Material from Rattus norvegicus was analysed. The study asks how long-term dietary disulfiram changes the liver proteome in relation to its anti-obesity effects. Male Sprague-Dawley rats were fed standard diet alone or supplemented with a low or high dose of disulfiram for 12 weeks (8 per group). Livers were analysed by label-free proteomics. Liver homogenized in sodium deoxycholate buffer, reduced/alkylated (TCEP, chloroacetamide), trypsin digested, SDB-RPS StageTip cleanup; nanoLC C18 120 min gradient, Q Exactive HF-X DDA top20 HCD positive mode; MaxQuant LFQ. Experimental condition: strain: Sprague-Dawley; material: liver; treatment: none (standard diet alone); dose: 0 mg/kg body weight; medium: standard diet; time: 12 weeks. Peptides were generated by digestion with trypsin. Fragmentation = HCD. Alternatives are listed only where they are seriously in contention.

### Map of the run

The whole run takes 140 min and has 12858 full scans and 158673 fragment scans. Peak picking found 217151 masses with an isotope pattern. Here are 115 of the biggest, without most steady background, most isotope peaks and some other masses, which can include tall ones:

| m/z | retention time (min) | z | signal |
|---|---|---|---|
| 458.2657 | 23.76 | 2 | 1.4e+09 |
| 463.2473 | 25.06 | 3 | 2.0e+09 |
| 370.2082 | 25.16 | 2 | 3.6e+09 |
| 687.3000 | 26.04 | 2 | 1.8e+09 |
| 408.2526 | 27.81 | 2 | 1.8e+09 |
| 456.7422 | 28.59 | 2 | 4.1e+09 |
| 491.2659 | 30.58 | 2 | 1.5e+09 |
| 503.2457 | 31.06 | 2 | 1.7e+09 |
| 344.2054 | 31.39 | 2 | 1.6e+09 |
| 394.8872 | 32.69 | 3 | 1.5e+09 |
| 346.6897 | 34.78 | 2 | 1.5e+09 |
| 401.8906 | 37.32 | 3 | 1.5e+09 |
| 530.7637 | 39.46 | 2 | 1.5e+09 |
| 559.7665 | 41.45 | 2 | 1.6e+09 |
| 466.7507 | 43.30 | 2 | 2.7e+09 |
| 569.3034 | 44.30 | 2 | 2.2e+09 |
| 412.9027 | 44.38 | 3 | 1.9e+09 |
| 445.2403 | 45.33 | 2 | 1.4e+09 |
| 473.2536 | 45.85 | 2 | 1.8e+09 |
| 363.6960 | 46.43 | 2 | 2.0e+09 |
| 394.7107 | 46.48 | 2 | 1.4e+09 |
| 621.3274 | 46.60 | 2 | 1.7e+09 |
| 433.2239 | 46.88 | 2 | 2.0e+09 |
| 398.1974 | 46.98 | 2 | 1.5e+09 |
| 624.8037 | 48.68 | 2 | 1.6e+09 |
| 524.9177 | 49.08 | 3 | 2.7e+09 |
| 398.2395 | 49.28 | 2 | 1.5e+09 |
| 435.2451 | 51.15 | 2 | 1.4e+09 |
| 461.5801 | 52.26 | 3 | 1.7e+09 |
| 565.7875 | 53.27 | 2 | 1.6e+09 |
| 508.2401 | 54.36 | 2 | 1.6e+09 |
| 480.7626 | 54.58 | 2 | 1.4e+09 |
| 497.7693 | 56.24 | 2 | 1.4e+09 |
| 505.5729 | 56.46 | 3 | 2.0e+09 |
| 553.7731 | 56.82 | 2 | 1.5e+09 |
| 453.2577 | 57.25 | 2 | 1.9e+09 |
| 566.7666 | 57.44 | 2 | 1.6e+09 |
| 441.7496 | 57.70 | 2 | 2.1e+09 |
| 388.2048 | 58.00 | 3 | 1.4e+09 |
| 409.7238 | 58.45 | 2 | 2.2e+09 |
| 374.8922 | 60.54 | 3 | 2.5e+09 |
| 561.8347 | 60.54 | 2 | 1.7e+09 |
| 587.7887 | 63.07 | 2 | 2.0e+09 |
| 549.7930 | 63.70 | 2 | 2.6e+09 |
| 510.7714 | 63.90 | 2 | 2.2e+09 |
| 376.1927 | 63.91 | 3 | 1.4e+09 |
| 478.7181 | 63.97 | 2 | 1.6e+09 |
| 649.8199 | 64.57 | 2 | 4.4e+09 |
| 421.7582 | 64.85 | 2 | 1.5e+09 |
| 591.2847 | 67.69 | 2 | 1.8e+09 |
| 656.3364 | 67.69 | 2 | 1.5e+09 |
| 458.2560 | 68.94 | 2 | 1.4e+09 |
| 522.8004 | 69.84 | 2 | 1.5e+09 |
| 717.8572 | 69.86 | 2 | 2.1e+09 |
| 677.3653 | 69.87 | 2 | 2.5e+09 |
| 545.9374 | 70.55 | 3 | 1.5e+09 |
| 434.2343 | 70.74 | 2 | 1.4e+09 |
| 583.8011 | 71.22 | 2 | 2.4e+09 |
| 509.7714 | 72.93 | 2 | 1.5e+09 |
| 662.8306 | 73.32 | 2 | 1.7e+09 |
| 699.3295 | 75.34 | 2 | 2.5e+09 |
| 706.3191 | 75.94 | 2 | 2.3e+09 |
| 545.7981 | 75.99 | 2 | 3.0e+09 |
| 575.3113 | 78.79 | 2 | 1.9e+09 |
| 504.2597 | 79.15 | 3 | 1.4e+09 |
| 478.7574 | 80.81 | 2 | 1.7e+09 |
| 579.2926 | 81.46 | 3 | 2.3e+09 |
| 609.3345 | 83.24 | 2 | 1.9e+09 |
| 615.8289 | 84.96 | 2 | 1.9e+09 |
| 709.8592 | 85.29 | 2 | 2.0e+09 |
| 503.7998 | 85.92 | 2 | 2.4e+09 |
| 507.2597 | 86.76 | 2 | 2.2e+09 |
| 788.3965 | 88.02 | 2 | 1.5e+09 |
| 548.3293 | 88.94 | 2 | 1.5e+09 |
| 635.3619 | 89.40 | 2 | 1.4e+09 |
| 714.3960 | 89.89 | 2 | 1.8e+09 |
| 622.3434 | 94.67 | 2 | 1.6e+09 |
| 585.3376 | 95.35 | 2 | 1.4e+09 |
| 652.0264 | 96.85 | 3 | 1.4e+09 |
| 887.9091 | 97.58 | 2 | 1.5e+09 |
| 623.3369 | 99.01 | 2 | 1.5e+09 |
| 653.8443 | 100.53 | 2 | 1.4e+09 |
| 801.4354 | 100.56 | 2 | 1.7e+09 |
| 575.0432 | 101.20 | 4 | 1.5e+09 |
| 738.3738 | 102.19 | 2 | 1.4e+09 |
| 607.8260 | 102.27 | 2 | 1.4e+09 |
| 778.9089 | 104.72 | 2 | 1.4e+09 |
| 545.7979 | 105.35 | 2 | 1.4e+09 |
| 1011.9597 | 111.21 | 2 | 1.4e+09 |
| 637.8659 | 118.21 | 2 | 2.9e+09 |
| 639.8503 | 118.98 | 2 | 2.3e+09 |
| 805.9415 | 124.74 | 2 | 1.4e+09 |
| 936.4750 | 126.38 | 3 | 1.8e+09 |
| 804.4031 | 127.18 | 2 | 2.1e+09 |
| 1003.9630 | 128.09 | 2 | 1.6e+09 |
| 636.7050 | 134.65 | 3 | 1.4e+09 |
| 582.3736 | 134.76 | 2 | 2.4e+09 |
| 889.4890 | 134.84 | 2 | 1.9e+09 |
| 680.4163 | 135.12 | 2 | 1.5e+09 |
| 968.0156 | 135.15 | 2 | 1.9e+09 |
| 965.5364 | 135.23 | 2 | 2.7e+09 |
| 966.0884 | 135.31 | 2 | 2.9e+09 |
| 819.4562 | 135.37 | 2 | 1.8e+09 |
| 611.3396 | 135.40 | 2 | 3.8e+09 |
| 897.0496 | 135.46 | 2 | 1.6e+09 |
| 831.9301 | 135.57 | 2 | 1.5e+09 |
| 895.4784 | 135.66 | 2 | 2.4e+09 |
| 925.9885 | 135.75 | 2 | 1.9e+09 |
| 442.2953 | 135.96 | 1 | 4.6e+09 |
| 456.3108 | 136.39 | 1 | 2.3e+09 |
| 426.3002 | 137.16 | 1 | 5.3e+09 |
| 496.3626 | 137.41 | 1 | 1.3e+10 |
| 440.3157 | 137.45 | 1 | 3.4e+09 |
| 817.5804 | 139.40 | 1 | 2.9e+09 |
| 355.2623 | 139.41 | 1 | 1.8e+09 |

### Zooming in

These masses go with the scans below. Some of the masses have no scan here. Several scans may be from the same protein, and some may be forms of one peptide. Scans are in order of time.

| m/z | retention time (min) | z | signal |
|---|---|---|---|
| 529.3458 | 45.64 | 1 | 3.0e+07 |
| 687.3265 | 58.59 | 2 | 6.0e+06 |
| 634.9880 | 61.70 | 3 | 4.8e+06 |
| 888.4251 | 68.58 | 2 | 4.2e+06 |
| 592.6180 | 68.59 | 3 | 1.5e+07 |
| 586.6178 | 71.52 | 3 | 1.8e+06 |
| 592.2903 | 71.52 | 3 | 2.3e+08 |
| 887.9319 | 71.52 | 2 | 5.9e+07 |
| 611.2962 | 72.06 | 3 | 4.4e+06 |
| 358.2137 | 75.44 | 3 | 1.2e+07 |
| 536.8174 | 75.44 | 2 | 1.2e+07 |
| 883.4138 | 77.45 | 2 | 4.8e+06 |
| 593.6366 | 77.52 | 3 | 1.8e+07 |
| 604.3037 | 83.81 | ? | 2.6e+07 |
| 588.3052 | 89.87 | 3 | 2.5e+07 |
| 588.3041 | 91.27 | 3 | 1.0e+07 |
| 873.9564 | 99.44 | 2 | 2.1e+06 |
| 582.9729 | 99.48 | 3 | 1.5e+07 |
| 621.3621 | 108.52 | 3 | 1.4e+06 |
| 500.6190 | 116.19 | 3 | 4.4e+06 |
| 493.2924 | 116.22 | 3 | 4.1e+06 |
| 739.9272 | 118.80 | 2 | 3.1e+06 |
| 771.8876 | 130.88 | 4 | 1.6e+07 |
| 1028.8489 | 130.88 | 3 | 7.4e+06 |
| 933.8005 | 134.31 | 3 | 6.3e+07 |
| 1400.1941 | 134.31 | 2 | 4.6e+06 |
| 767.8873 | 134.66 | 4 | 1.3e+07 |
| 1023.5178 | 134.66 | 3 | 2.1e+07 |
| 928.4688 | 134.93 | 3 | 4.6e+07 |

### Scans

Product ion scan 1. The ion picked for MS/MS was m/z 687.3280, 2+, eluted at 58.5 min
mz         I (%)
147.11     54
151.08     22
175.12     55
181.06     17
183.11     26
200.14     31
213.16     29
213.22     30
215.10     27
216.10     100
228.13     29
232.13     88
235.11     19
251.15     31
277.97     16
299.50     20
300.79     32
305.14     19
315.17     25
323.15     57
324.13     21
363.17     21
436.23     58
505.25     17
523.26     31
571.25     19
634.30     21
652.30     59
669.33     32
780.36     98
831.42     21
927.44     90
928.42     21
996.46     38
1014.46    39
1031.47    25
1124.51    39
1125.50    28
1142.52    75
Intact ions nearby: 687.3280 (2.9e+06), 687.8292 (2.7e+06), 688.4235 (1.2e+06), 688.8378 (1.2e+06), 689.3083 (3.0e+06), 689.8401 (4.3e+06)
Assigned peaks: internal-SQ 216.10, b7+ 780.36, b8+ 927.44, y2+ 232.13, b10+ 1142.52, b6+ 652.30, b4+ 436.23, b3+ 323.15, b9+ 1014.46, b10-H2O+ 1124.51, b9-H2O+ 996.46, internal-HL 251.15, internal-QV-CO 200.14, b5+ 523.26, internal-QV 228.13, b10-NH3+ 1125.50, y2-NH3+ 215.10, internal-SQV 315.17, b6-H2O+ 634.30, internal-QFS 363.17, b3-H2O+ 305.14, internal-FS 235.11, b5-H2O+ 505.25
Possible peptides:
#1 GQHLSEQFSQVN - 99%

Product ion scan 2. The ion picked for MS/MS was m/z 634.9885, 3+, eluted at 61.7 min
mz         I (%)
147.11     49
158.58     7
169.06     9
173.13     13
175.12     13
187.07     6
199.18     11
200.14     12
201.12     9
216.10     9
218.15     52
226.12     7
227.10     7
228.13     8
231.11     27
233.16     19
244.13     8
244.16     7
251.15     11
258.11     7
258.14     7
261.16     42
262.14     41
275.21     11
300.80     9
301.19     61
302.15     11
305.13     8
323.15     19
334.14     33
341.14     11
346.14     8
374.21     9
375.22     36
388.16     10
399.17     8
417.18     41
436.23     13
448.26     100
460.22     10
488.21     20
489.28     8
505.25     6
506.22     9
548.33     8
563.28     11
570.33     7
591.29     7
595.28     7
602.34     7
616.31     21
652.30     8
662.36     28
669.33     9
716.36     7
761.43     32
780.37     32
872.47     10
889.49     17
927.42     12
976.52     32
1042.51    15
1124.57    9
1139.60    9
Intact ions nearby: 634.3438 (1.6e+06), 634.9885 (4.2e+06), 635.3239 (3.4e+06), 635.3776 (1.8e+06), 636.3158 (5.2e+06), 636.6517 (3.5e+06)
Against scan 1, the neutral mass is about 529.30 Da heavier. Shared peaks include scan 1's b3+, b4+, b6+, b7+ and b8+. Moved by the same mass: scan 1's y2+ to 761.43 (y6+ here).
Assigned peaks: y1+ 147.11, b5++ 262.14, y8+ 976.52, b7+ 780.37, y6+ 761.43, y5+ 662.36, b3+ 323.15, y7+ 889.49, b4+ 436.23, b8+ 927.42, y2+ 275.21, internal-NC(cam)L 388.16, y7-NH3+ 872.47, b2-NH3+ 169.06, b6+ 652.30, b3-H2O+ 305.13, y4+ 548.33, b5-H2O+ 505.25
Possible peptides:
#1 GQHLSEQFSQVNC(cam)LKK - 99%

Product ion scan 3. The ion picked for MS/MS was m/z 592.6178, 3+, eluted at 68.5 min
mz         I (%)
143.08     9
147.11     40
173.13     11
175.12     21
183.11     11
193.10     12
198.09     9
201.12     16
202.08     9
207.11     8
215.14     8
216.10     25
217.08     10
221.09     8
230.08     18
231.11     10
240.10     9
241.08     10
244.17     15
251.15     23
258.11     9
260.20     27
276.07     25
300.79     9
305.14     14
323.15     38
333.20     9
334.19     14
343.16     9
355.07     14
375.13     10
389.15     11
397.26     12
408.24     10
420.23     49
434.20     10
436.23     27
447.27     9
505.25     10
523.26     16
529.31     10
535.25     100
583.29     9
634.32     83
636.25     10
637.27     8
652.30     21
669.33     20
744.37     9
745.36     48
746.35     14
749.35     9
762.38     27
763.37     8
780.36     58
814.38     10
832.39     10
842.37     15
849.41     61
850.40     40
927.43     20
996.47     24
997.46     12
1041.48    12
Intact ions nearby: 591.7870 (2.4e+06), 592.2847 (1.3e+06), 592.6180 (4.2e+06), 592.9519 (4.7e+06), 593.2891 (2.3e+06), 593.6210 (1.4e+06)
Relative to scan 2, the neutral mass is about 127.11 Da lighter. Shared peaks include scan 2's b3+, b4+, b6+, b7+, b8+ and y1+. Moved by the same mass: scan 2's y5+ to 535.25 (y4+ here), y6+ to 634.32 (y5+ here), y7+ to 762.38 (y6+ here), y8+ to 849.41 (y7+ here).
Assigned peaks: y4+ 535.25, y5+ 634.32, y7+ 849.41, b7+ 780.36, y3+ 420.23, y6-NH3+ 745.36, y1+ 147.11, b3+ 323.15, y6+ 762.38, y2+ 260.20, b4+ 436.23, internal-SQ 216.10, internal-N(deam)C(cam) 276.07, y8+ 996.47, internal-HL 251.15, b6+ 652.30, b8+ 927.43, b5+ 523.26, internal-LS 201.12, b3-H2O+ 305.14, internal-LS-CO 173.13, internal-N(deam)C(cam)L 389.15, internal-LS-H2O 183.11, y7-NH3+ 832.39, internal-SE 217.08, a4+ 408.24, internal-VN(deam)C(cam) 375.13, b5-H2O+ 505.25, internal-QVN(deam) 343.16, internal-EQ-H2O 240.10, internal-EQ 258.11, internal-SQ-H2O 198.09
Possible peptides:
#1 GQHLSEQFSQVN(deam)C(cam)LK - 99%

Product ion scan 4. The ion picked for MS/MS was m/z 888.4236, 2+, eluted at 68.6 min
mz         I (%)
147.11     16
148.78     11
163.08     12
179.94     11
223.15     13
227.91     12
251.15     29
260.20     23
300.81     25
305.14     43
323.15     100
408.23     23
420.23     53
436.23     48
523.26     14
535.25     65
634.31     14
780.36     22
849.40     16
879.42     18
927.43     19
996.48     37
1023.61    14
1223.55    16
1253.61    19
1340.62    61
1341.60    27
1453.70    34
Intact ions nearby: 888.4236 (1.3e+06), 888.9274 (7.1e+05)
The same neutral mass as scan 3, at another charge and at about the same time. Shared peaks include that scan's b8+, y1+, y2+, y3+, y4+, y5+, y7+ and y8+.
Assigned peaks: b3+ 323.15, y4+ 535.25, y11+ 1340.62, y3+ 420.23, b4+ 436.23, b3-H2O+ 305.14, y8+ 996.48, y12+ 1453.70, internal-HL 251.15, y2+ 260.20, a4+ 408.23, b7+ 780.36, b8+ 927.43, y10+ 1253.61, precursor-H2O++ 879.42, y7+ 849.40, y1+ 147.11, b5+ 523.26, y5+ 634.31, internal-HL-CO 223.15
Possible peptides:
#1 GQHLSEQFSQVN(deam)C(cam)LK - 99%

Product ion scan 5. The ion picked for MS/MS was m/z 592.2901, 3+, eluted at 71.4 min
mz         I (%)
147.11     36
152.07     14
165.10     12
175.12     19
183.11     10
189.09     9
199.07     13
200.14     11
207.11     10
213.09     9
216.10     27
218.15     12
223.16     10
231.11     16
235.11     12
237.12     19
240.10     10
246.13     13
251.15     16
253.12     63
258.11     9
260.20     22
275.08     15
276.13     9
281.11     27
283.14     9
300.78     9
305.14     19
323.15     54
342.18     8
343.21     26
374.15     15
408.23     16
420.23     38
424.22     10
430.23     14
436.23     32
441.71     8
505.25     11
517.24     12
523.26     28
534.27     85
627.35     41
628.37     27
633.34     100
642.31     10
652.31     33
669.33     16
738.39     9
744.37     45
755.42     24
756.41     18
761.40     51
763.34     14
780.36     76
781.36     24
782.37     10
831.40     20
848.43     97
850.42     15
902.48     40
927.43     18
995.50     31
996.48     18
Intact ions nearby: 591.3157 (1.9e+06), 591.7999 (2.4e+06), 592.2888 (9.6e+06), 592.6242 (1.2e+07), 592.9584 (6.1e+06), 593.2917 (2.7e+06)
Against scan 3, this peptide measures about 0.98 Da lighter. Shared peaks include that scan's b4+, b5+, b6+, b7+, b8+, y1+, y2+ and y3+. Moved by the same mass: scan 3's y4+ to 534.27, y5+ to 633.34, y6+ to 761.40, y7+ to 848.43, y8+ to 995.50.
Assigned peaks: y5+ 633.34, y7+ 848.43, y4+ 534.27, b7+ 780.36, b3+ 323.15, y6+ 761.40, y6-NH3+ 744.37, y3+ 420.23, y1+ 147.11, b6+ 652.31, b4+ 436.23, y8+ 995.50, b5+ 523.26, internal-SQ 216.10, y2+ 260.20, y7-NH3+ 831.40, b3-H2O+ 305.14, b8+ 927.43, internal-HL 251.15, a4+ 408.23, internal-VNC(cam) 374.15, internal-NC(cam) 275.08, b7-NH3+ 763.34, internal-FS 235.11, y4-NH3+ 517.24, b5-H2O+ 505.25, internal-HL-CO 223.16, internal-EQ-H2O 240.10, internal-FS-CO 207.11, internal-QF 276.13, internal-EQ 258.11
Possible peptides:
#1 GQHLSEQFSQVNC(cam)LK - 99%

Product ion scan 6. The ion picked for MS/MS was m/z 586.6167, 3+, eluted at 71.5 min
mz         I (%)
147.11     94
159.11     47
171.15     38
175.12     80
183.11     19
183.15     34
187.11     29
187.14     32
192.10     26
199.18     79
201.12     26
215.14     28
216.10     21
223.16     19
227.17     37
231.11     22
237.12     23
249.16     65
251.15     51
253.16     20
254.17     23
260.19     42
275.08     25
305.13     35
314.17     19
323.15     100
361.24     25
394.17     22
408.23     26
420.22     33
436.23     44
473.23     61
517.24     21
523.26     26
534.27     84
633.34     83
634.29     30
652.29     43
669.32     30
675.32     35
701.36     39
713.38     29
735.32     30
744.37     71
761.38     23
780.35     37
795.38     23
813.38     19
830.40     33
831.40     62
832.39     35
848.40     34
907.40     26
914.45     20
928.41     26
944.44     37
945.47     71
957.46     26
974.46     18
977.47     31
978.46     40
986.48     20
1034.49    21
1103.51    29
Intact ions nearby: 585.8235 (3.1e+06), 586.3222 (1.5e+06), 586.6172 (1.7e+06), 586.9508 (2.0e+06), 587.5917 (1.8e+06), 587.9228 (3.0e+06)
Compared with scan 5, the neutral mass is about 17.02 Da lighter. Shared peaks include scan 5's b5+, b6+, b7+, y1+, y2+, y3+, y4+ and y5+. Moved by the same mass: scan 5's y6+ to 744.37, y7+ to 831.40, y8+ to 978.46.
Assigned peaks: b3+ 323.15, y1+ 147.11, y4+ 534.27, y5+ 633.34, y6+ 744.37, y7+ 831.40, b4+ 436.23, b6+ 652.29, y2+ 260.19, y8+ 978.46, b7+ 780.35, b3-H2O+ 305.13, y3+ 420.22, b6-H2O+ 634.29, a4+ 408.23, b5+ 523.26, y4-NH3+ 517.24, y7-H2O+ 813.38
Possible peptides:
#1 GQHLSEQFSQ(-nh3)VNC(cam)LK - 70%
#2 none of these - 30%

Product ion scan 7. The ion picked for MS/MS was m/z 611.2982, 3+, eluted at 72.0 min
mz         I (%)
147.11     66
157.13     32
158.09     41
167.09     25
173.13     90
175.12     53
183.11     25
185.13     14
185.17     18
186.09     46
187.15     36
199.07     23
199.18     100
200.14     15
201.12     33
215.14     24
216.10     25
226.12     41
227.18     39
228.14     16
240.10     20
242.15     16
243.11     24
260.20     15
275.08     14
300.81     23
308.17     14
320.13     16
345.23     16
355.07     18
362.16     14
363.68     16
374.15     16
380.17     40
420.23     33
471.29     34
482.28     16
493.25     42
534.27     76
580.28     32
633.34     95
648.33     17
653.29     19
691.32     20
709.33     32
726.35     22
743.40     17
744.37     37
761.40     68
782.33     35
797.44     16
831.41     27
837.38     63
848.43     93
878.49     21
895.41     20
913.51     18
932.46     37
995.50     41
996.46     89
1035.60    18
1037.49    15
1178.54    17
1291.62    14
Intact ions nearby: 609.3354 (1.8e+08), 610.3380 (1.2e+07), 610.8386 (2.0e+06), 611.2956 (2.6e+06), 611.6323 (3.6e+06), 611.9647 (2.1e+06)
Assigned peaks: y5+ 633.34, y7+ 848.43, y4+ 534.27, y6+ 761.40, y1+ 147.11, b7+ 837.38, b4+ 493.25, y8+ 995.50, b3+ 380.17, y6-NH3+ 744.37, y3+ 420.23, b5+ 580.28, b6+ 709.33, y7-NH3+ 831.41, b2+ 243.11, b6-H2O+ 691.32, internal-VNC(cam) 374.15, y2+ 260.20, b3-H2O+ 362.16
Possible peptides:
#1 (cam)-GQHLSEQFSQVNC(cam)LK - 40%
#2 GQH(cam)LSEQFSQVNC(cam)LK - 35%
#3 none of these - 25%
Localization is not certain.

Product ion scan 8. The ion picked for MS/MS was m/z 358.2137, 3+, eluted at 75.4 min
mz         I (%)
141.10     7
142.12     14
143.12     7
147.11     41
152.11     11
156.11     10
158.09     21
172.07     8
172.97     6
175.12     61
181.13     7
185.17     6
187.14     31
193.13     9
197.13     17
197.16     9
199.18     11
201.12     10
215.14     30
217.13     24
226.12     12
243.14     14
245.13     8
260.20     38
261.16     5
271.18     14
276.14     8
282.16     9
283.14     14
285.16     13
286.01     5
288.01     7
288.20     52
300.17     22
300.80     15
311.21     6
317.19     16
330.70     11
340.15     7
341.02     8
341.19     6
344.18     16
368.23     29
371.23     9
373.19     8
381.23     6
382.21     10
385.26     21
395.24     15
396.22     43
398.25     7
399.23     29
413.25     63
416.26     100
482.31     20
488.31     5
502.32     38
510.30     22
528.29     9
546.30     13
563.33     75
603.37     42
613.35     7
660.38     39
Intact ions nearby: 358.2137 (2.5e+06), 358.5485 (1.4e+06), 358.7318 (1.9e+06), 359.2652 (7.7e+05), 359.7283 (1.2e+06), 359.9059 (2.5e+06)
Assigned peaks: y3+ 416.26, y4+ 563.33, b4+ 413.25, y1+ 175.12, y2+ 288.20, b4-NH3+ 396.22, y5+ 660.38, y3-NH3+ 399.23, internal-PF-CO 217.13, b5+ 510.30, b3+ 300.17, a4+ 385.26, y1-NH3+ 158.09, a5+ 482.31, b4-H2O+ 395.24, y2-NH3+ 271.18, b3-NH3+ 283.14, internal-NGI 285.16, y4-NH3+ 546.30, b2-NH3+ 226.12, y5++ 330.70, internal-NGIP 382.21, b3-H2O+ 282.16, internal-PF 245.13, internal-PFQ 373.19, internal-FQ 276.14, internal-NG 172.07, y3-H2O+ 398.25
Possible peptides:
#1 KNGIPFQLR - 99%

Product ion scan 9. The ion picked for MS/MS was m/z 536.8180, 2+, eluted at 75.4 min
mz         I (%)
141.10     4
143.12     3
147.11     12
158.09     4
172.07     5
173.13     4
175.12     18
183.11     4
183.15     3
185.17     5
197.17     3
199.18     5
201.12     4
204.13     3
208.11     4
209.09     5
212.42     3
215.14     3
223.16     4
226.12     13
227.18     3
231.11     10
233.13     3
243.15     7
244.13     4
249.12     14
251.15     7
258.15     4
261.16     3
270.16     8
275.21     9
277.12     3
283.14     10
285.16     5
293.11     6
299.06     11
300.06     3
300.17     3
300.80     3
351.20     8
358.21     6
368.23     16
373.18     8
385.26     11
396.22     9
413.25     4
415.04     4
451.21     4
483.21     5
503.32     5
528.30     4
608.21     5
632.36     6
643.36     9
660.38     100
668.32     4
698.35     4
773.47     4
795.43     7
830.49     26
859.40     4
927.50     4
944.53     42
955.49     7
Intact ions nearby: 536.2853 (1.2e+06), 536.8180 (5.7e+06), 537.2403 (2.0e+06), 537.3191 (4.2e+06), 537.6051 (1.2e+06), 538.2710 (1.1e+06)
The same neutral mass as scan 8, in a different charge state and at about the same time. Recurring here: scan 8's b3+, b4+, y1+ and y5+.
Assigned peaks: y5+ 660.38, y8+ 944.53, y7+ 830.49, y1+ 175.12, b2-NH3+ 226.12, a4+ 385.26, b3-NH3+ 283.14, b4-NH3+ 396.22, y5-NH3+ 643.36, internal-PFQ 373.18, b2+ 243.15, internal-IPF 358.21, internal-NGI 285.16, internal-NG 172.07, b4+ 413.25, y6+ 773.47, precursor-NH3++ 528.30, y8-NH3+ 927.50, y1-NH3+ 158.09, b3+ 300.17
Possible peptides:
#1 KNGIPFQLR - 99%

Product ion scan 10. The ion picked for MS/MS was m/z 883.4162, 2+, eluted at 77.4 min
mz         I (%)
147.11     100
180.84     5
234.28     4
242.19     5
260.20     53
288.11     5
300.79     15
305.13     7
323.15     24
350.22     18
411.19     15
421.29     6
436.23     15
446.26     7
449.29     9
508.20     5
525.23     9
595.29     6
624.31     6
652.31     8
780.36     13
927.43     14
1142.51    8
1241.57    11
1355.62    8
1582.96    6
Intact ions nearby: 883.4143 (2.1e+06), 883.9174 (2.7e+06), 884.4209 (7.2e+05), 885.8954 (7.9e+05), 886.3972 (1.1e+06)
Compared with scan 5, the neutral mass is about 9.03 Da lighter. The peaks in common include scan 5's b3+, b4+, b6+, b7+, b8+, y1+ and y2+. Moved by the same mass: scan 5's y3+ to 411.19, y4+ to 525.23, y5+ to 624.31.
Assigned peaks: y1+ 147.11, y2+ 260.20, b3+ 323.15, y3+ 411.19, b4+ 436.23, b8+ 927.43, b7+ 780.36, b11+ 1241.57, y4+ 525.23, b6+ 652.31, b10+ 1142.51, b12+ 1355.62, b3-H2O+ 305.13, y5+ 624.31, y4-NH3+ 508.20, y2-H2O+ 242.19
Possible peptides:
#1 GQHLSEQFSQVNC(triox)LK - 90%

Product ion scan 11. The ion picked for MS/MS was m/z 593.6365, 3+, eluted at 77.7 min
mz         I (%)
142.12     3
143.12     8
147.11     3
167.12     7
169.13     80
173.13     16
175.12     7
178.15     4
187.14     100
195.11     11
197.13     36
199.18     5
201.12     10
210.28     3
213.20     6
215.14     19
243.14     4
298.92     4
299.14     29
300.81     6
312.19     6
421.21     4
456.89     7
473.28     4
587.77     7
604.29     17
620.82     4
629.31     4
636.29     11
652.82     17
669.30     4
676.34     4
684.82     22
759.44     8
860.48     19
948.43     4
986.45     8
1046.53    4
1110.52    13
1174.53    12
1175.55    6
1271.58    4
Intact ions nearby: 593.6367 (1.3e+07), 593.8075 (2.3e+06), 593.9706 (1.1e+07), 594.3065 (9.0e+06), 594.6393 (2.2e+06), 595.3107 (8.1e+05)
Assigned peaks: a2+ 187.14, b2-H2O+ 197.13, y12++ 684.82, b2+ 215.14, y11-CH4SO++ 604.29, y12-CH4SO++ 652.82, y10+ 1174.53, internal-PP 195.11, y11++ 636.29, y10++ 587.77, y1+ 175.12, internal-PP-CO 167.12, b3+ 312.19, y8+ 948.43, y11+ 1271.58, y5+ 669.30, y6-CH4SO+ 676.34, internal-PPPE 421.21
Possible peptides:
#1 TLPVPPPEAHASM(ox)M(ox)LR - 99%

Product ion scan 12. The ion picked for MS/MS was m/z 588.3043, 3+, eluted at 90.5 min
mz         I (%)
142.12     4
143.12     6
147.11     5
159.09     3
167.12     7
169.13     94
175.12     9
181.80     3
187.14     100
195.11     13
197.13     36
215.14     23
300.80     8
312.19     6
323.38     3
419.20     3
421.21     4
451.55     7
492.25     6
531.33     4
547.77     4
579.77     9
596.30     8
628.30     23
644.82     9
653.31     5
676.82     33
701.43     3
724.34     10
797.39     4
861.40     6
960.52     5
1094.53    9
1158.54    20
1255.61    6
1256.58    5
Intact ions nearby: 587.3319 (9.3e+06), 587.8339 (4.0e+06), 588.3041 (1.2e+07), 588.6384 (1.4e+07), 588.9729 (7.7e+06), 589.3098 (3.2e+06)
Assigned peaks: a2+ 187.14, b2-H2O+ 197.13, y12++ 676.82, y11++ 628.30, b2+ 215.14, y10+ 1158.54, internal-PP 195.11, y6+ 724.34, y1+ 175.12, y12-CH4SO++ 644.82, y10++ 579.77, y10-CH4SO+ 1094.53, y11-CH4SO++ 596.30, internal-PP-CO 167.12, y7+ 861.40, b3+ 312.19, internal-PPPEA 492.25, y11+ 1255.61, y5+ 653.31, y10-CH4SO++ 547.77
Possible peptides:
#1 TLPVPPPEAHASMM(ox)LR - 50%
#2 TLPVPPPEAHASM(ox)MLR - 50%
Localization is not certain.

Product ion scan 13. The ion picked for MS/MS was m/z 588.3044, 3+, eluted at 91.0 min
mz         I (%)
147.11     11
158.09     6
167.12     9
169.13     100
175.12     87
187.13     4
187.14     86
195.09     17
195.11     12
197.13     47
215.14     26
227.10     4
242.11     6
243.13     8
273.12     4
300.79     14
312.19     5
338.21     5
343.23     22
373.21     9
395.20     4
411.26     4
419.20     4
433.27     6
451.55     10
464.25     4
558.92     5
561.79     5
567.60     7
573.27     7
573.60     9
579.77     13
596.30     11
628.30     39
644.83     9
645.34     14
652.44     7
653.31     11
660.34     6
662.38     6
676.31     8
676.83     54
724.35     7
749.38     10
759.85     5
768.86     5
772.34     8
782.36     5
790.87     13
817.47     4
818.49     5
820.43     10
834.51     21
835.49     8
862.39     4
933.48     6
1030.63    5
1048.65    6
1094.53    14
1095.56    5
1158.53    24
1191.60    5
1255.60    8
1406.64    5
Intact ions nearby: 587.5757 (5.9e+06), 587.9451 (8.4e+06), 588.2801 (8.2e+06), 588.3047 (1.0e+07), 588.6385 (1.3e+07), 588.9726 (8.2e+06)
Relative to scan 11, this peptide measures about 16.00 Da lighter. Recurring here: that scan's b2+, b3+ and y1+. Moved by the same mass, divided by the ion's charge: that scan's y5+ to 653.31, y10+ to 1158.53, y10++ to 579.77, y11+ to 1255.60, y11++ to 628.30.
Assigned peaks: y1+ 175.12, a2+ 187.14, y12++ 676.83, b2-H2O+ 197.13, y11++ 628.30, b2+ 215.14, y10+ 1158.53, y10-CH4SO+ 1094.53, y12-CH4SO++ isotope 645.34, y10++ 579.77, internal-PP 195.11, y5+ 653.31, y11-CH4SO++ 596.30, y12-CH4SO++ 644.83, internal-PP-CO 167.12, y11+ 1255.60, y6+ 724.35, y1-NH3+ 158.09, b3+ 312.19, y11-CH4SO+ 1191.60, b4+ 411.26, internal-PE 227.10
Possible peptides:
#1 TLPVPPPEAHASM(ox)MLR - 65%
#2 TLPVPPPEAHASMM(ox)LR - 30%
Localization is not certain.

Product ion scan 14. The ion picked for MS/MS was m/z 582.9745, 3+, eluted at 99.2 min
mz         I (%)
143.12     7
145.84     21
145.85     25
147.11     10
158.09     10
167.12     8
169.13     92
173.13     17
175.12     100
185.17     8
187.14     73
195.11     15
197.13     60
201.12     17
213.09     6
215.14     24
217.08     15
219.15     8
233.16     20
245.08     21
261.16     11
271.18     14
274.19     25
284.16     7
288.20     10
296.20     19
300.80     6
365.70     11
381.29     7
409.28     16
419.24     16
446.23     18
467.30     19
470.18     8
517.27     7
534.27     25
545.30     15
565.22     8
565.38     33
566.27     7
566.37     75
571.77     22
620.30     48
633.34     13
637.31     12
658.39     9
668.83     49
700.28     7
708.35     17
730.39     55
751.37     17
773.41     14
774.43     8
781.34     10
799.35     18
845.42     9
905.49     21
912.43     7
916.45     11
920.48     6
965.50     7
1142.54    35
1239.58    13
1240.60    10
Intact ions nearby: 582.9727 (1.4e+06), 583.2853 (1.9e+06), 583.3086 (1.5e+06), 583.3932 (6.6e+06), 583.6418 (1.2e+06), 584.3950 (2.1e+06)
Compared with scan 11, this peptide measures about 31.99 Da lighter. Recurring here: that scan's b2+ and y1+. Moved by the same mass, divided by the ion's charge: scan 11's y5+ to 637.31, y8+ to 916.45, y10+ to 1142.54, y10++ to 571.77, y11+ to 1239.58.
Assigned peaks: y1+ 175.12, a2+ 187.14, b2-H2O+ 197.13, y12++ 668.83, y11++ 620.30, y10+ 1142.54, b2+ 215.14, y10++ 571.77, y6+ 708.35, y3+ 419.24, y2-NH3+ 271.18, y11+ 1239.58, y5+ 637.31, y8+ 916.45, y2+ 288.20, y1-NH3+ 158.09, y7+ 845.42
Possible peptides:
#1 TLPVPPPEAHASMMLR - 99%
Probably co-isolated: DEFDIVGDVR [z=2] - b2+ 245.08, y2+ 274.19, y5+ 545.30, y6+ 658.39, y7+ 773.41, y8+ 920.48

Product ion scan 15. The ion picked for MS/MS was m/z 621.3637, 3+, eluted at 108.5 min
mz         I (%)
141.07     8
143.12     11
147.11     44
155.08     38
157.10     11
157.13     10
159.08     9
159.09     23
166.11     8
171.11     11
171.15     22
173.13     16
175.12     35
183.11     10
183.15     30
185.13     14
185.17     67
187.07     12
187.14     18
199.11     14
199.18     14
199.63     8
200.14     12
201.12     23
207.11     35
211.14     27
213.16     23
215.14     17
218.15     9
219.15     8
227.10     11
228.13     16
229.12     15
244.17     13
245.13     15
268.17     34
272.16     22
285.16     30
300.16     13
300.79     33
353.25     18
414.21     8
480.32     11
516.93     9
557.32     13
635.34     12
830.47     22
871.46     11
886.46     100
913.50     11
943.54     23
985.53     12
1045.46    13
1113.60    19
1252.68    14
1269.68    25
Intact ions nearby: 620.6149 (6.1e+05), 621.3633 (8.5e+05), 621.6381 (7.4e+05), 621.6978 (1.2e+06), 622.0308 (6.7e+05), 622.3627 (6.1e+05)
Assigned peaks: y7+ 886.46, a2+ 185.17, y1+ 175.12, internal-LGP 268.17, internal-GVQ 285.16, y11+ 1269.68, b2+ 213.16, y9+ 1113.60, y8+ 985.53, y11++ 635.34, b5+ 480.32
Possible peptides:
#1 VLGPLIGVQVPEEKVER - 90%

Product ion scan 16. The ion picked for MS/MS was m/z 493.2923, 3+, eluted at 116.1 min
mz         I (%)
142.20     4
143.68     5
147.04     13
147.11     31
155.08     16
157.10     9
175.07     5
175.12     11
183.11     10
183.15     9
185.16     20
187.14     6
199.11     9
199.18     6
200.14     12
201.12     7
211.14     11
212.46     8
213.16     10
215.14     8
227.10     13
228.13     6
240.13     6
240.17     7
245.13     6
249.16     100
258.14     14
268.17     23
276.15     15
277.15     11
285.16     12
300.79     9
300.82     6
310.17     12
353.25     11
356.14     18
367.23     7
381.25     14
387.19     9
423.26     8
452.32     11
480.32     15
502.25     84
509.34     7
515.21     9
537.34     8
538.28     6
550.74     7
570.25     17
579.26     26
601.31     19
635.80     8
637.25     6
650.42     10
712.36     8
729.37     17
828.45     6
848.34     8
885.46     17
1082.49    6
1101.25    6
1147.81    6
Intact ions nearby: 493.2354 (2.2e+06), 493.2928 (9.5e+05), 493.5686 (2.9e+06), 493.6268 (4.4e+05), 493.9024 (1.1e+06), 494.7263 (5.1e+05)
Relative to scan 15, this peptide measures about 384.21 Da lighter. Shared peaks include scan 15's b2+ and b5+. Shifted by that mass: scan 15's y7+ to 502.25 (y4+ here), y8+ to 601.31 (y5+ here), y9+ to 729.37 (y6+ here), y11+ to 885.46 (y8+ here).
Assigned peaks: y4+ 502.25, y1+ 147.11, internal-LGP 268.17, a2+ 185.16, y5+ 601.31, internal-PEE 356.14, y8+ 885.46, y6+ 729.37, b5+ 480.32, y2+ 276.15, y2-H2O+ 258.14, internal-LGPL 381.25, internal-GVQ 285.16, a5+ 452.32, b7+ 650.42, b2+ 213.16, y3-H2O+ 387.19, y6-NH3+ 712.36, b4+ 367.23, y7+ 828.45
Possible peptides:
#1 VLGPLIGVQVPEEK - 99%

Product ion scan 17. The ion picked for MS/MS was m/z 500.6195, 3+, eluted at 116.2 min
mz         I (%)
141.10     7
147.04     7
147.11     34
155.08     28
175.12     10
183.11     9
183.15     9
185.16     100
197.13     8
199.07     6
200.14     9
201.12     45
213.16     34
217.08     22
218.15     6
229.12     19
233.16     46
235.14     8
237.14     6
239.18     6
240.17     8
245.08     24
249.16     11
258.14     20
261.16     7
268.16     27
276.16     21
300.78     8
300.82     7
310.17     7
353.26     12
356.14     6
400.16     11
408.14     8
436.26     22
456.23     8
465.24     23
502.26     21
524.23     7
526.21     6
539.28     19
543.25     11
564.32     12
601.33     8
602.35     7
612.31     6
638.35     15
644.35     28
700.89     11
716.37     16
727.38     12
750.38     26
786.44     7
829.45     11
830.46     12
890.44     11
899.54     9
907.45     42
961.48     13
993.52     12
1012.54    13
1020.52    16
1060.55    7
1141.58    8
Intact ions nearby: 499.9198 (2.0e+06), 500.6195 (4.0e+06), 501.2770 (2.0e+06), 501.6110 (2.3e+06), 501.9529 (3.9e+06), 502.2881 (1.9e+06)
Against scan 16, this peptide measures about 21.98 Da heavier. Shared peaks include that scan's b2+, y1+ and y2+. Moved by the same mass: scan 16's y4+ to 524.23, y8+ to 907.45.
Assigned peaks: a2+ 185.16, y8+ 907.45, y1+ 147.11, b2+ 213.16, y12++ 644.35, internal-LGP 268.16, y2+ 276.16, y9-NH3++ 502.26, y2-H2O+ 258.14, y9+ 1020.52, y13++ 700.89, y4+ 524.23
Possible peptides:
#1 VLGPLIGVQVPEEK, carrying a sodium ion in place of a proton (+21.982 Da) at an undetermined site - 90%

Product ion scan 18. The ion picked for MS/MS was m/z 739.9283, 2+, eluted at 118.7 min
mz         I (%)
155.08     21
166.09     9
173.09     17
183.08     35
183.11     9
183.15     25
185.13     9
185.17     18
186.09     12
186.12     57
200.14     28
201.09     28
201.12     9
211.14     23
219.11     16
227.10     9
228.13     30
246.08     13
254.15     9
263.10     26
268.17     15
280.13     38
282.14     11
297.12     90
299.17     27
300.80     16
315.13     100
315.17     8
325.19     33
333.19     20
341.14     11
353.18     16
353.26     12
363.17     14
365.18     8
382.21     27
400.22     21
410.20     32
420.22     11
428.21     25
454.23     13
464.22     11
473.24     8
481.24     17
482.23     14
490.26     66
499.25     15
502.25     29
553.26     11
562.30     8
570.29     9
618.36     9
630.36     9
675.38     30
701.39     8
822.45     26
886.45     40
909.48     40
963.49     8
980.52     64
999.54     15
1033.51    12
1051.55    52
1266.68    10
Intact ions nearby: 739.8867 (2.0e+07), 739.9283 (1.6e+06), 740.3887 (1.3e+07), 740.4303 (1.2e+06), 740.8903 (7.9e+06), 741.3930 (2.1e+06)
Assigned peaks: y8+ 886.45, y4+ 502.25, a2+ 185.17, y9+ 999.54, y12+ 1266.68
Possible peptides:
#1 VLGPLIGVQ(deam)VPEEK - 45%
#2 none of these - 55%

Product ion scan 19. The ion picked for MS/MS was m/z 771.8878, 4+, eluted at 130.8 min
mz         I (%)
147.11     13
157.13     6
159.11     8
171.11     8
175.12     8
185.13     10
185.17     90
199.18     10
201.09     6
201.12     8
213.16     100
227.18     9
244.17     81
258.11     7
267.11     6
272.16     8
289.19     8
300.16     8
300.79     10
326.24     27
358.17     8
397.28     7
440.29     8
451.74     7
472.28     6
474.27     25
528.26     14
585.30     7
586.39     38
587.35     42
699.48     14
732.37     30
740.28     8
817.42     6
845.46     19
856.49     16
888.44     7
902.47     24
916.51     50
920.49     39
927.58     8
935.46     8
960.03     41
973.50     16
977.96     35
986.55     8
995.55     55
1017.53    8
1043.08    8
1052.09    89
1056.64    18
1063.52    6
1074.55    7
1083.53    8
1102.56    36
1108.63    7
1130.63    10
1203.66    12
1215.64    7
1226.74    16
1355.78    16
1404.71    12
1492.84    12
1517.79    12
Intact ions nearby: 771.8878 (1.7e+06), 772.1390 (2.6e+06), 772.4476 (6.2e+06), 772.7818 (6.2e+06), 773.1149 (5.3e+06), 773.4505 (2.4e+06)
Assigned peaks: y6+ 587.35, y9+ 920.49, b10+ 1102.56, b17++ 977.96, b6+ 732.37, y5+ 474.27, b8+ 902.47, b7+ 845.46, y9-CH4SO+ 856.49, b9+ 973.50, y1+ 147.11, y11+ 1130.63, y2-NH3+ 201.12, y20-NH3++ 1083.53, y3+ 289.19, y17++ 935.46, y3-NH3+ 272.16, internal-VEA 300.16, b5+ 585.30, b11+ 1215.64, b8++ 451.74, internal-GAE 258.11, a10+ 1074.55
Possible peptides:
#1 ERVEAFLGAELC(cam)QEAHNPIM(ox)SVLGQAAK - 90%

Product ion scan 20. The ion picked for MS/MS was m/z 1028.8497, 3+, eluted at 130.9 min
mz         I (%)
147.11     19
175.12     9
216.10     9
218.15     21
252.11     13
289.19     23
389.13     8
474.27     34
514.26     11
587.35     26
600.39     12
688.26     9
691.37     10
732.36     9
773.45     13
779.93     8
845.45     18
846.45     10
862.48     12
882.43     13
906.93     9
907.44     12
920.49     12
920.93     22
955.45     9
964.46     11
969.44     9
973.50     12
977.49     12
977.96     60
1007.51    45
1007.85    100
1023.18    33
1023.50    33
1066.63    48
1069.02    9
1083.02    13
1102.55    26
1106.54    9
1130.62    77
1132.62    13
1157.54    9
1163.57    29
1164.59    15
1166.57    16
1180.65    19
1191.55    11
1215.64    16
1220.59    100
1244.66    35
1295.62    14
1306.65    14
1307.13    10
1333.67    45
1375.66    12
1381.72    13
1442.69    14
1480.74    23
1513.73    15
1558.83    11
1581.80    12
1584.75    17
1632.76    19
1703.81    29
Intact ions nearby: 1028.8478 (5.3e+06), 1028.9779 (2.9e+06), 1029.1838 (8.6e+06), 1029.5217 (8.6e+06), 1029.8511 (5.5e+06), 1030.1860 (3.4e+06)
Same neutral mass as scan 19, in a different charge state and at about the same time. The peaks in common include scan 19's b11+, b17++, y1+, y3+, y5+, y6+, y9+ and y11+.
Assigned peaks: precursor-CH4SO+++ isotope 1007.85, y11+ 1130.62, b17++ 977.96, y11-CH4SO+ 1066.63, precursor-CH4SO+++ 1007.51, y12+ 1244.66, y5+ 474.27, precursor-NH3+++ 1023.18, b15+ 1703.81, y6+ 587.35, b10+ 1102.55, y3+ 289.19, b16++ 920.93, y2+ 218.15, b14+ 1632.76, y1+ 147.11, b7+ 845.45, b11+ 1215.64, internal-HN 252.11, y8+ 773.45, y13+ 1381.72, b19++ 1083.02, y15+ 1581.80, y9+ 920.49, b9+ 973.50, b12+ 1375.66, b4+ 514.26, b21-NH3++ 1191.55, y13++ 691.37, b6+ 732.36, b17-NH3++ 969.44
Possible peptides:
#1 ERVEAFLGAELC(cam)QEAHNPIM(ox)SVLGQAAK - 98%

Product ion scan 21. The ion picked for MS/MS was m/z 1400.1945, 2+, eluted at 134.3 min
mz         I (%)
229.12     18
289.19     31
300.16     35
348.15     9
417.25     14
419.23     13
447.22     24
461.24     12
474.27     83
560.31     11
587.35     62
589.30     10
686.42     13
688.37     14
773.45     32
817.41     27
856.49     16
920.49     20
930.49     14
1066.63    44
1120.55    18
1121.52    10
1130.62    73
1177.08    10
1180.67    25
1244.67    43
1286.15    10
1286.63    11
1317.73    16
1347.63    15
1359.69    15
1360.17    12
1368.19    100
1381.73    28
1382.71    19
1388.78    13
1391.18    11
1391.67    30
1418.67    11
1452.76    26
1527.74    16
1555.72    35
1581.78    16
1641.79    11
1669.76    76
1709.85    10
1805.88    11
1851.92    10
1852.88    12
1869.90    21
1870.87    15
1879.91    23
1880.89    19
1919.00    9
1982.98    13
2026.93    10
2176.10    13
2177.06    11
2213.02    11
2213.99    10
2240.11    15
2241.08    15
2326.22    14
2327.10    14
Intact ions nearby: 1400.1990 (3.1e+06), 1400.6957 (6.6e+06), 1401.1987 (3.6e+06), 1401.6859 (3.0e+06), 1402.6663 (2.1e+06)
Relative to scan 19, the neutral mass is about 285.15 Da lighter. Shared peaks include that scan's y3+, y5+, y6+, y9+ and y11+. Moved by the same mass: that scan's b5+ to 300.16 (b3+ here), b6+ to 447.22 (b4+ here), b7+ to 560.31 (b5+ here), b9+ to 688.37 (b7+ here), b10+ to 817.41 (b8+ here).
Assigned peaks: precursor-CH4SO++ 1368.19, y5+ 474.27, b15+ 1669.76, y11+ 1130.62, y6+ 587.35, y11-CH4SO+ 1066.63, y12+ 1244.67, b3+ 300.16, b14+ 1555.72, y8+ 773.45, y3+ 289.19, precursor-NH3++ 1391.67, y13+ 1381.73, b8+ 817.41, y14+ 1452.76, y12-CH4SO+ 1180.67, b4+ 447.22, b17+ 1879.91, y17+ 1869.90, y9+ 920.49, y21++ 1120.55, b2+ 229.12, y9-CH4SO+ 856.49, y13-CH4SO+ 1317.73, b12+ 1347.63, b9+ 930.49, b7+ 688.37, y4+ 417.25, y18+ 1982.98, a4+ 419.23, y7+ 686.42, internal-EAFL 461.24, y17-NH3+ 1852.88, b13+ 1418.67, precursor-H2O++ 1391.18, b5+ 560.31, b20+ 2213.02, b18+ 2026.93, a17+ 1851.92, y16+ 1709.85, y22++ 1177.08, y24++ 1286.15, internal-EAF 348.15
Possible peptides:
#1 VEAFLGAELC(cam)QEAHNPIM(ox)SVLGQAAK - 99%

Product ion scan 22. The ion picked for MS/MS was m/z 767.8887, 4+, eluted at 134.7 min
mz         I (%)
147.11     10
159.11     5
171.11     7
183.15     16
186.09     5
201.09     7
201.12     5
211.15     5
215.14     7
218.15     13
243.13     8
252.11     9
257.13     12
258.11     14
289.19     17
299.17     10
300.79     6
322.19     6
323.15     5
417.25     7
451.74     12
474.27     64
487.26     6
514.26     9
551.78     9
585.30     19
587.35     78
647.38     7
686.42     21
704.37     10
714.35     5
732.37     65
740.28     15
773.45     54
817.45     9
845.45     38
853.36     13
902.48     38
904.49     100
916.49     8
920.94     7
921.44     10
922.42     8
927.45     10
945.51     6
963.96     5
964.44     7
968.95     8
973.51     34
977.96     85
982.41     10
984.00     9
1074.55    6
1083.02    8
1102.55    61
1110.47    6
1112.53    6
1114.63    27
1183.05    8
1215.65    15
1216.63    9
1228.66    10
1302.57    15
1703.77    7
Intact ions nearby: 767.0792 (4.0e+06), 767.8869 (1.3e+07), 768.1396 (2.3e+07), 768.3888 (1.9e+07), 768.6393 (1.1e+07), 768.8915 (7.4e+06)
Compared with scan 19, this peptide measures about 16.00 Da lighter. The peaks in common include that scan's b9+, b10+, b11+, b17++, y1+, y3+, y5+ and y6+. Shifted by that mass, divided by the ion's charge: that scan's y9+ to 904.49, y11+ to 1114.63, y17++ to 927.45.
Assigned peaks: y9+ 904.49, b17++ 977.96, y6+ 587.35, b6+ 732.37, y5+ 474.27, b10+ 1102.55, y8+ 773.45, b8+ 902.48, b7+ 845.45, b9+ 973.51, y11+ 1114.63, y7+ 686.42, b5+ 585.30, y3+ 289.19, internal-PI-CO 183.15, b11+ 1215.65, internal-QE 258.11, y2+ 218.15, b8++ 451.74, internal-GQA 257.13, a6+ 704.37, y1+ 147.11, y12+ 1228.66, internal-LGQ 299.17, b16++ isotope 921.44, y17++ 927.45, y18++ 984.00, internal-HN 252.11, b10++ 551.78, b4+ 514.26, internal-EL 243.13, b19++ 1083.02, b21-H2O++ 1183.05, b17-H2O++ 968.95, b16++ 920.94, y4+ 417.25, internal-EL-CO 215.14, internal-EA 201.09, internal-LG 171.11, b9++ 487.26, internal-AHN 323.15, b6-H2O+ 714.35, internal-PI 211.15, internal-GQ 186.09, y2-NH3+ 201.12
Possible peptides:
#1 ERVEAFLGAELC(cam)QEAHNPIMSVLGQAAK - 98%

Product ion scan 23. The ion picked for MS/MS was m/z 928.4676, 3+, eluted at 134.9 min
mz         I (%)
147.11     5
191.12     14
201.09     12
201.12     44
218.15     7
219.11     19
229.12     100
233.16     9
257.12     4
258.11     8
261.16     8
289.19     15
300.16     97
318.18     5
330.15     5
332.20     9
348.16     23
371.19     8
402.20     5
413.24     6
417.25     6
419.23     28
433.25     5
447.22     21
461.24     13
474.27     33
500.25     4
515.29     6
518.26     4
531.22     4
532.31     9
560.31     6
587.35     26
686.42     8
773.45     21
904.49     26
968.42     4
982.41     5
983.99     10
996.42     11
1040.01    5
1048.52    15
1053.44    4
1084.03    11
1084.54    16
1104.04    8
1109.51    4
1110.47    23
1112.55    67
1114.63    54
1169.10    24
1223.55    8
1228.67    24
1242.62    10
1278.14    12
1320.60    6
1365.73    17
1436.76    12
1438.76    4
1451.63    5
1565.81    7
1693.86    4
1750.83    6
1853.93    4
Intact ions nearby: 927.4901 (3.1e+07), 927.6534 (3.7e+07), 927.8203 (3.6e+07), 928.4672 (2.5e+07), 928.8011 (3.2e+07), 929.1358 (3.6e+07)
Compared with scan 21, the neutral mass is about 15.99 Da lighter. Shared peaks include that scan's b4+, b5+, y3+, y4+, y5+, y6+, y7+ and y8+. Moved by the same mass: scan 21's y9+ to 904.49, y11+ to 1114.63, y12+ to 1228.67, y13+ to 1365.73, y14+ to 1436.76.
Assigned peaks: b2+ 229.12, b3+ 300.16, y21++ 1112.55, y11+ 1114.63, a2+ 201.12, y5+ 474.27, a4+ 419.23, y9+ 904.49, y6+ 587.35, y22++ 1169.10, y12+ 1228.67, internal-EAF 348.16, b4+ 447.22, y8+ 773.45, internal-AF 219.11, y13+ 1365.73, y20++ isotope 1084.54, y19++ 1048.52, y3+ 289.19, internal-AF-CO 191.12, internal-EAFL 461.24, y24++ 1278.14, y14+ 1436.76, internal-EA 201.09, y20++ 1084.03, y18++ 983.99, y23++ 1242.62, internal-AFL 332.20, a5+ 532.31, internal-FL-CO 233.16, y7+ 686.42, internal-QE 258.11, internal-FL 261.16, y21-NH3++ 1104.04, internal-LGAE 371.19, y2+ 218.15, y15+ 1565.81, b5+ 560.31, y4+ 417.25, internal-FLG 318.18, y1+ 147.11, internal-EAF-H2O 330.15, y19-NH3++ 1040.01, internal-GQA 257.12, internal-ELC(cam)Q 531.22, y16+ 1693.86
Possible peptides:
#1 VEAFLGAELC(cam)QEAHNPIMSVLGQAAK - 99%

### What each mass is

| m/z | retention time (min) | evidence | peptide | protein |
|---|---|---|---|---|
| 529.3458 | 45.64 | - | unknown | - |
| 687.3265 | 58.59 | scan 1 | GQHLSEQFSQVN | Gstt2 |
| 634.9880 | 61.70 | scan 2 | GQHLSEQFSQVNC(cam)LKK | Gstt2 |
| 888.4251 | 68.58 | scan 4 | GQHLSEQFSQVN(deam)C(cam)LK | Gstt2 |
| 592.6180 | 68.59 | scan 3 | GQHLSEQFSQVN(deam)C(cam)LK | Gstt2 |
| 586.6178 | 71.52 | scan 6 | GQHLSEQFSQ(-nh3)VNC(cam)LK (uncertain) | Gstt2, if the peptide is right |
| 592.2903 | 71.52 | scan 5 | GQHLSEQFSQVNC(cam)LK | Gstt2 |
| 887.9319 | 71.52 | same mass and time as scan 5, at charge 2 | GQHLSEQFSQVNC(cam)LK | Gstt2 |
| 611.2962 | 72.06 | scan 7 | (cam)-GQHLSEQFSQVNC(cam)LK (only a guess) | Gstt2, if the peptide is right |
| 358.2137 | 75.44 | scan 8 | KNGIPFQLR | Gstt2 |
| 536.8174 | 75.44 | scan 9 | KNGIPFQLR | Gstt2 |
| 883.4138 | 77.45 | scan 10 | GQHLSEQFSQVNC(triox)LK | Gstt2 |
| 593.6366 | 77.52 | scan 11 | TLPVPPPEAHASM(ox)M(ox)LR | Gstt2 |
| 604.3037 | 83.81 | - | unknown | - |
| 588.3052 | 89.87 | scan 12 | TLPVPPPEAHASMM(ox)LR (site uncertain) | Gstt2 |
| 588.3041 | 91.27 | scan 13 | TLPVPPPEAHASM(ox)MLR (site uncertain) | Gstt2 |
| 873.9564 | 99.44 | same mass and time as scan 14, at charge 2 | TLPVPPPEAHASMMLR | Gstt2 |
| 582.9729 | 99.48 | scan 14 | TLPVPPPEAHASMMLR | Gstt2 |
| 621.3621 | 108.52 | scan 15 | VLGPLIGVQVPEEKVER | Gstt2 |
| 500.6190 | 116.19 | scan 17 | VLGPLIGVQVPEEK and a sodium ion in place of a proton (+21.982 Da), position not fixed by the fragments | Gstt2 |
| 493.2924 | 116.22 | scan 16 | VLGPLIGVQVPEEK | Gstt2 |
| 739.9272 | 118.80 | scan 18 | VLGPLIGVQ(deam)VPEEK (only a guess) | Gstt2, if the peptide is right |
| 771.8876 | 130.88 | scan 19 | ERVEAFLGAELC(cam)QEAHNPIM(ox)SVLGQAAK | Gstt2 |
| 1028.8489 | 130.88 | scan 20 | ERVEAFLGAELC(cam)QEAHNPIM(ox)SVLGQAAK | Gstt2 |
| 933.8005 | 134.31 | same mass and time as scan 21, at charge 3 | VEAFLGAELC(cam)QEAHNPIM(ox)SVLGQAAK | Gstt2 |
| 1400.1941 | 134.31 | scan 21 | VEAFLGAELC(cam)QEAHNPIM(ox)SVLGQAAK | Gstt2 |
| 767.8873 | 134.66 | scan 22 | ERVEAFLGAELC(cam)QEAHNPIMSVLGQAAK | Gstt2 |
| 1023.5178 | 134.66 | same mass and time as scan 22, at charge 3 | ERVEAFLGAELC(cam)QEAHNPIMSVLGQAAK | Gstt2 |
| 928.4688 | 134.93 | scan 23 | VEAFLGAELC(cam)QEAHNPIMSVLGQAAK | Gstt2 |

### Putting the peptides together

- Scans 1, 2, 3, 4, 5, 8, 9, 10, 11, 12, 13, 14, 15, 16, 17, 19, 20, 21, 22 and 23: 9 peptides of Glutathione S-transferase theta-2 (Gstt2, P30713). These scans cover residues 23-31, 38-53, 118-134, 195-222 and 224-239 of its 244 residues. Scans 6, 7 and 18 may belong here too.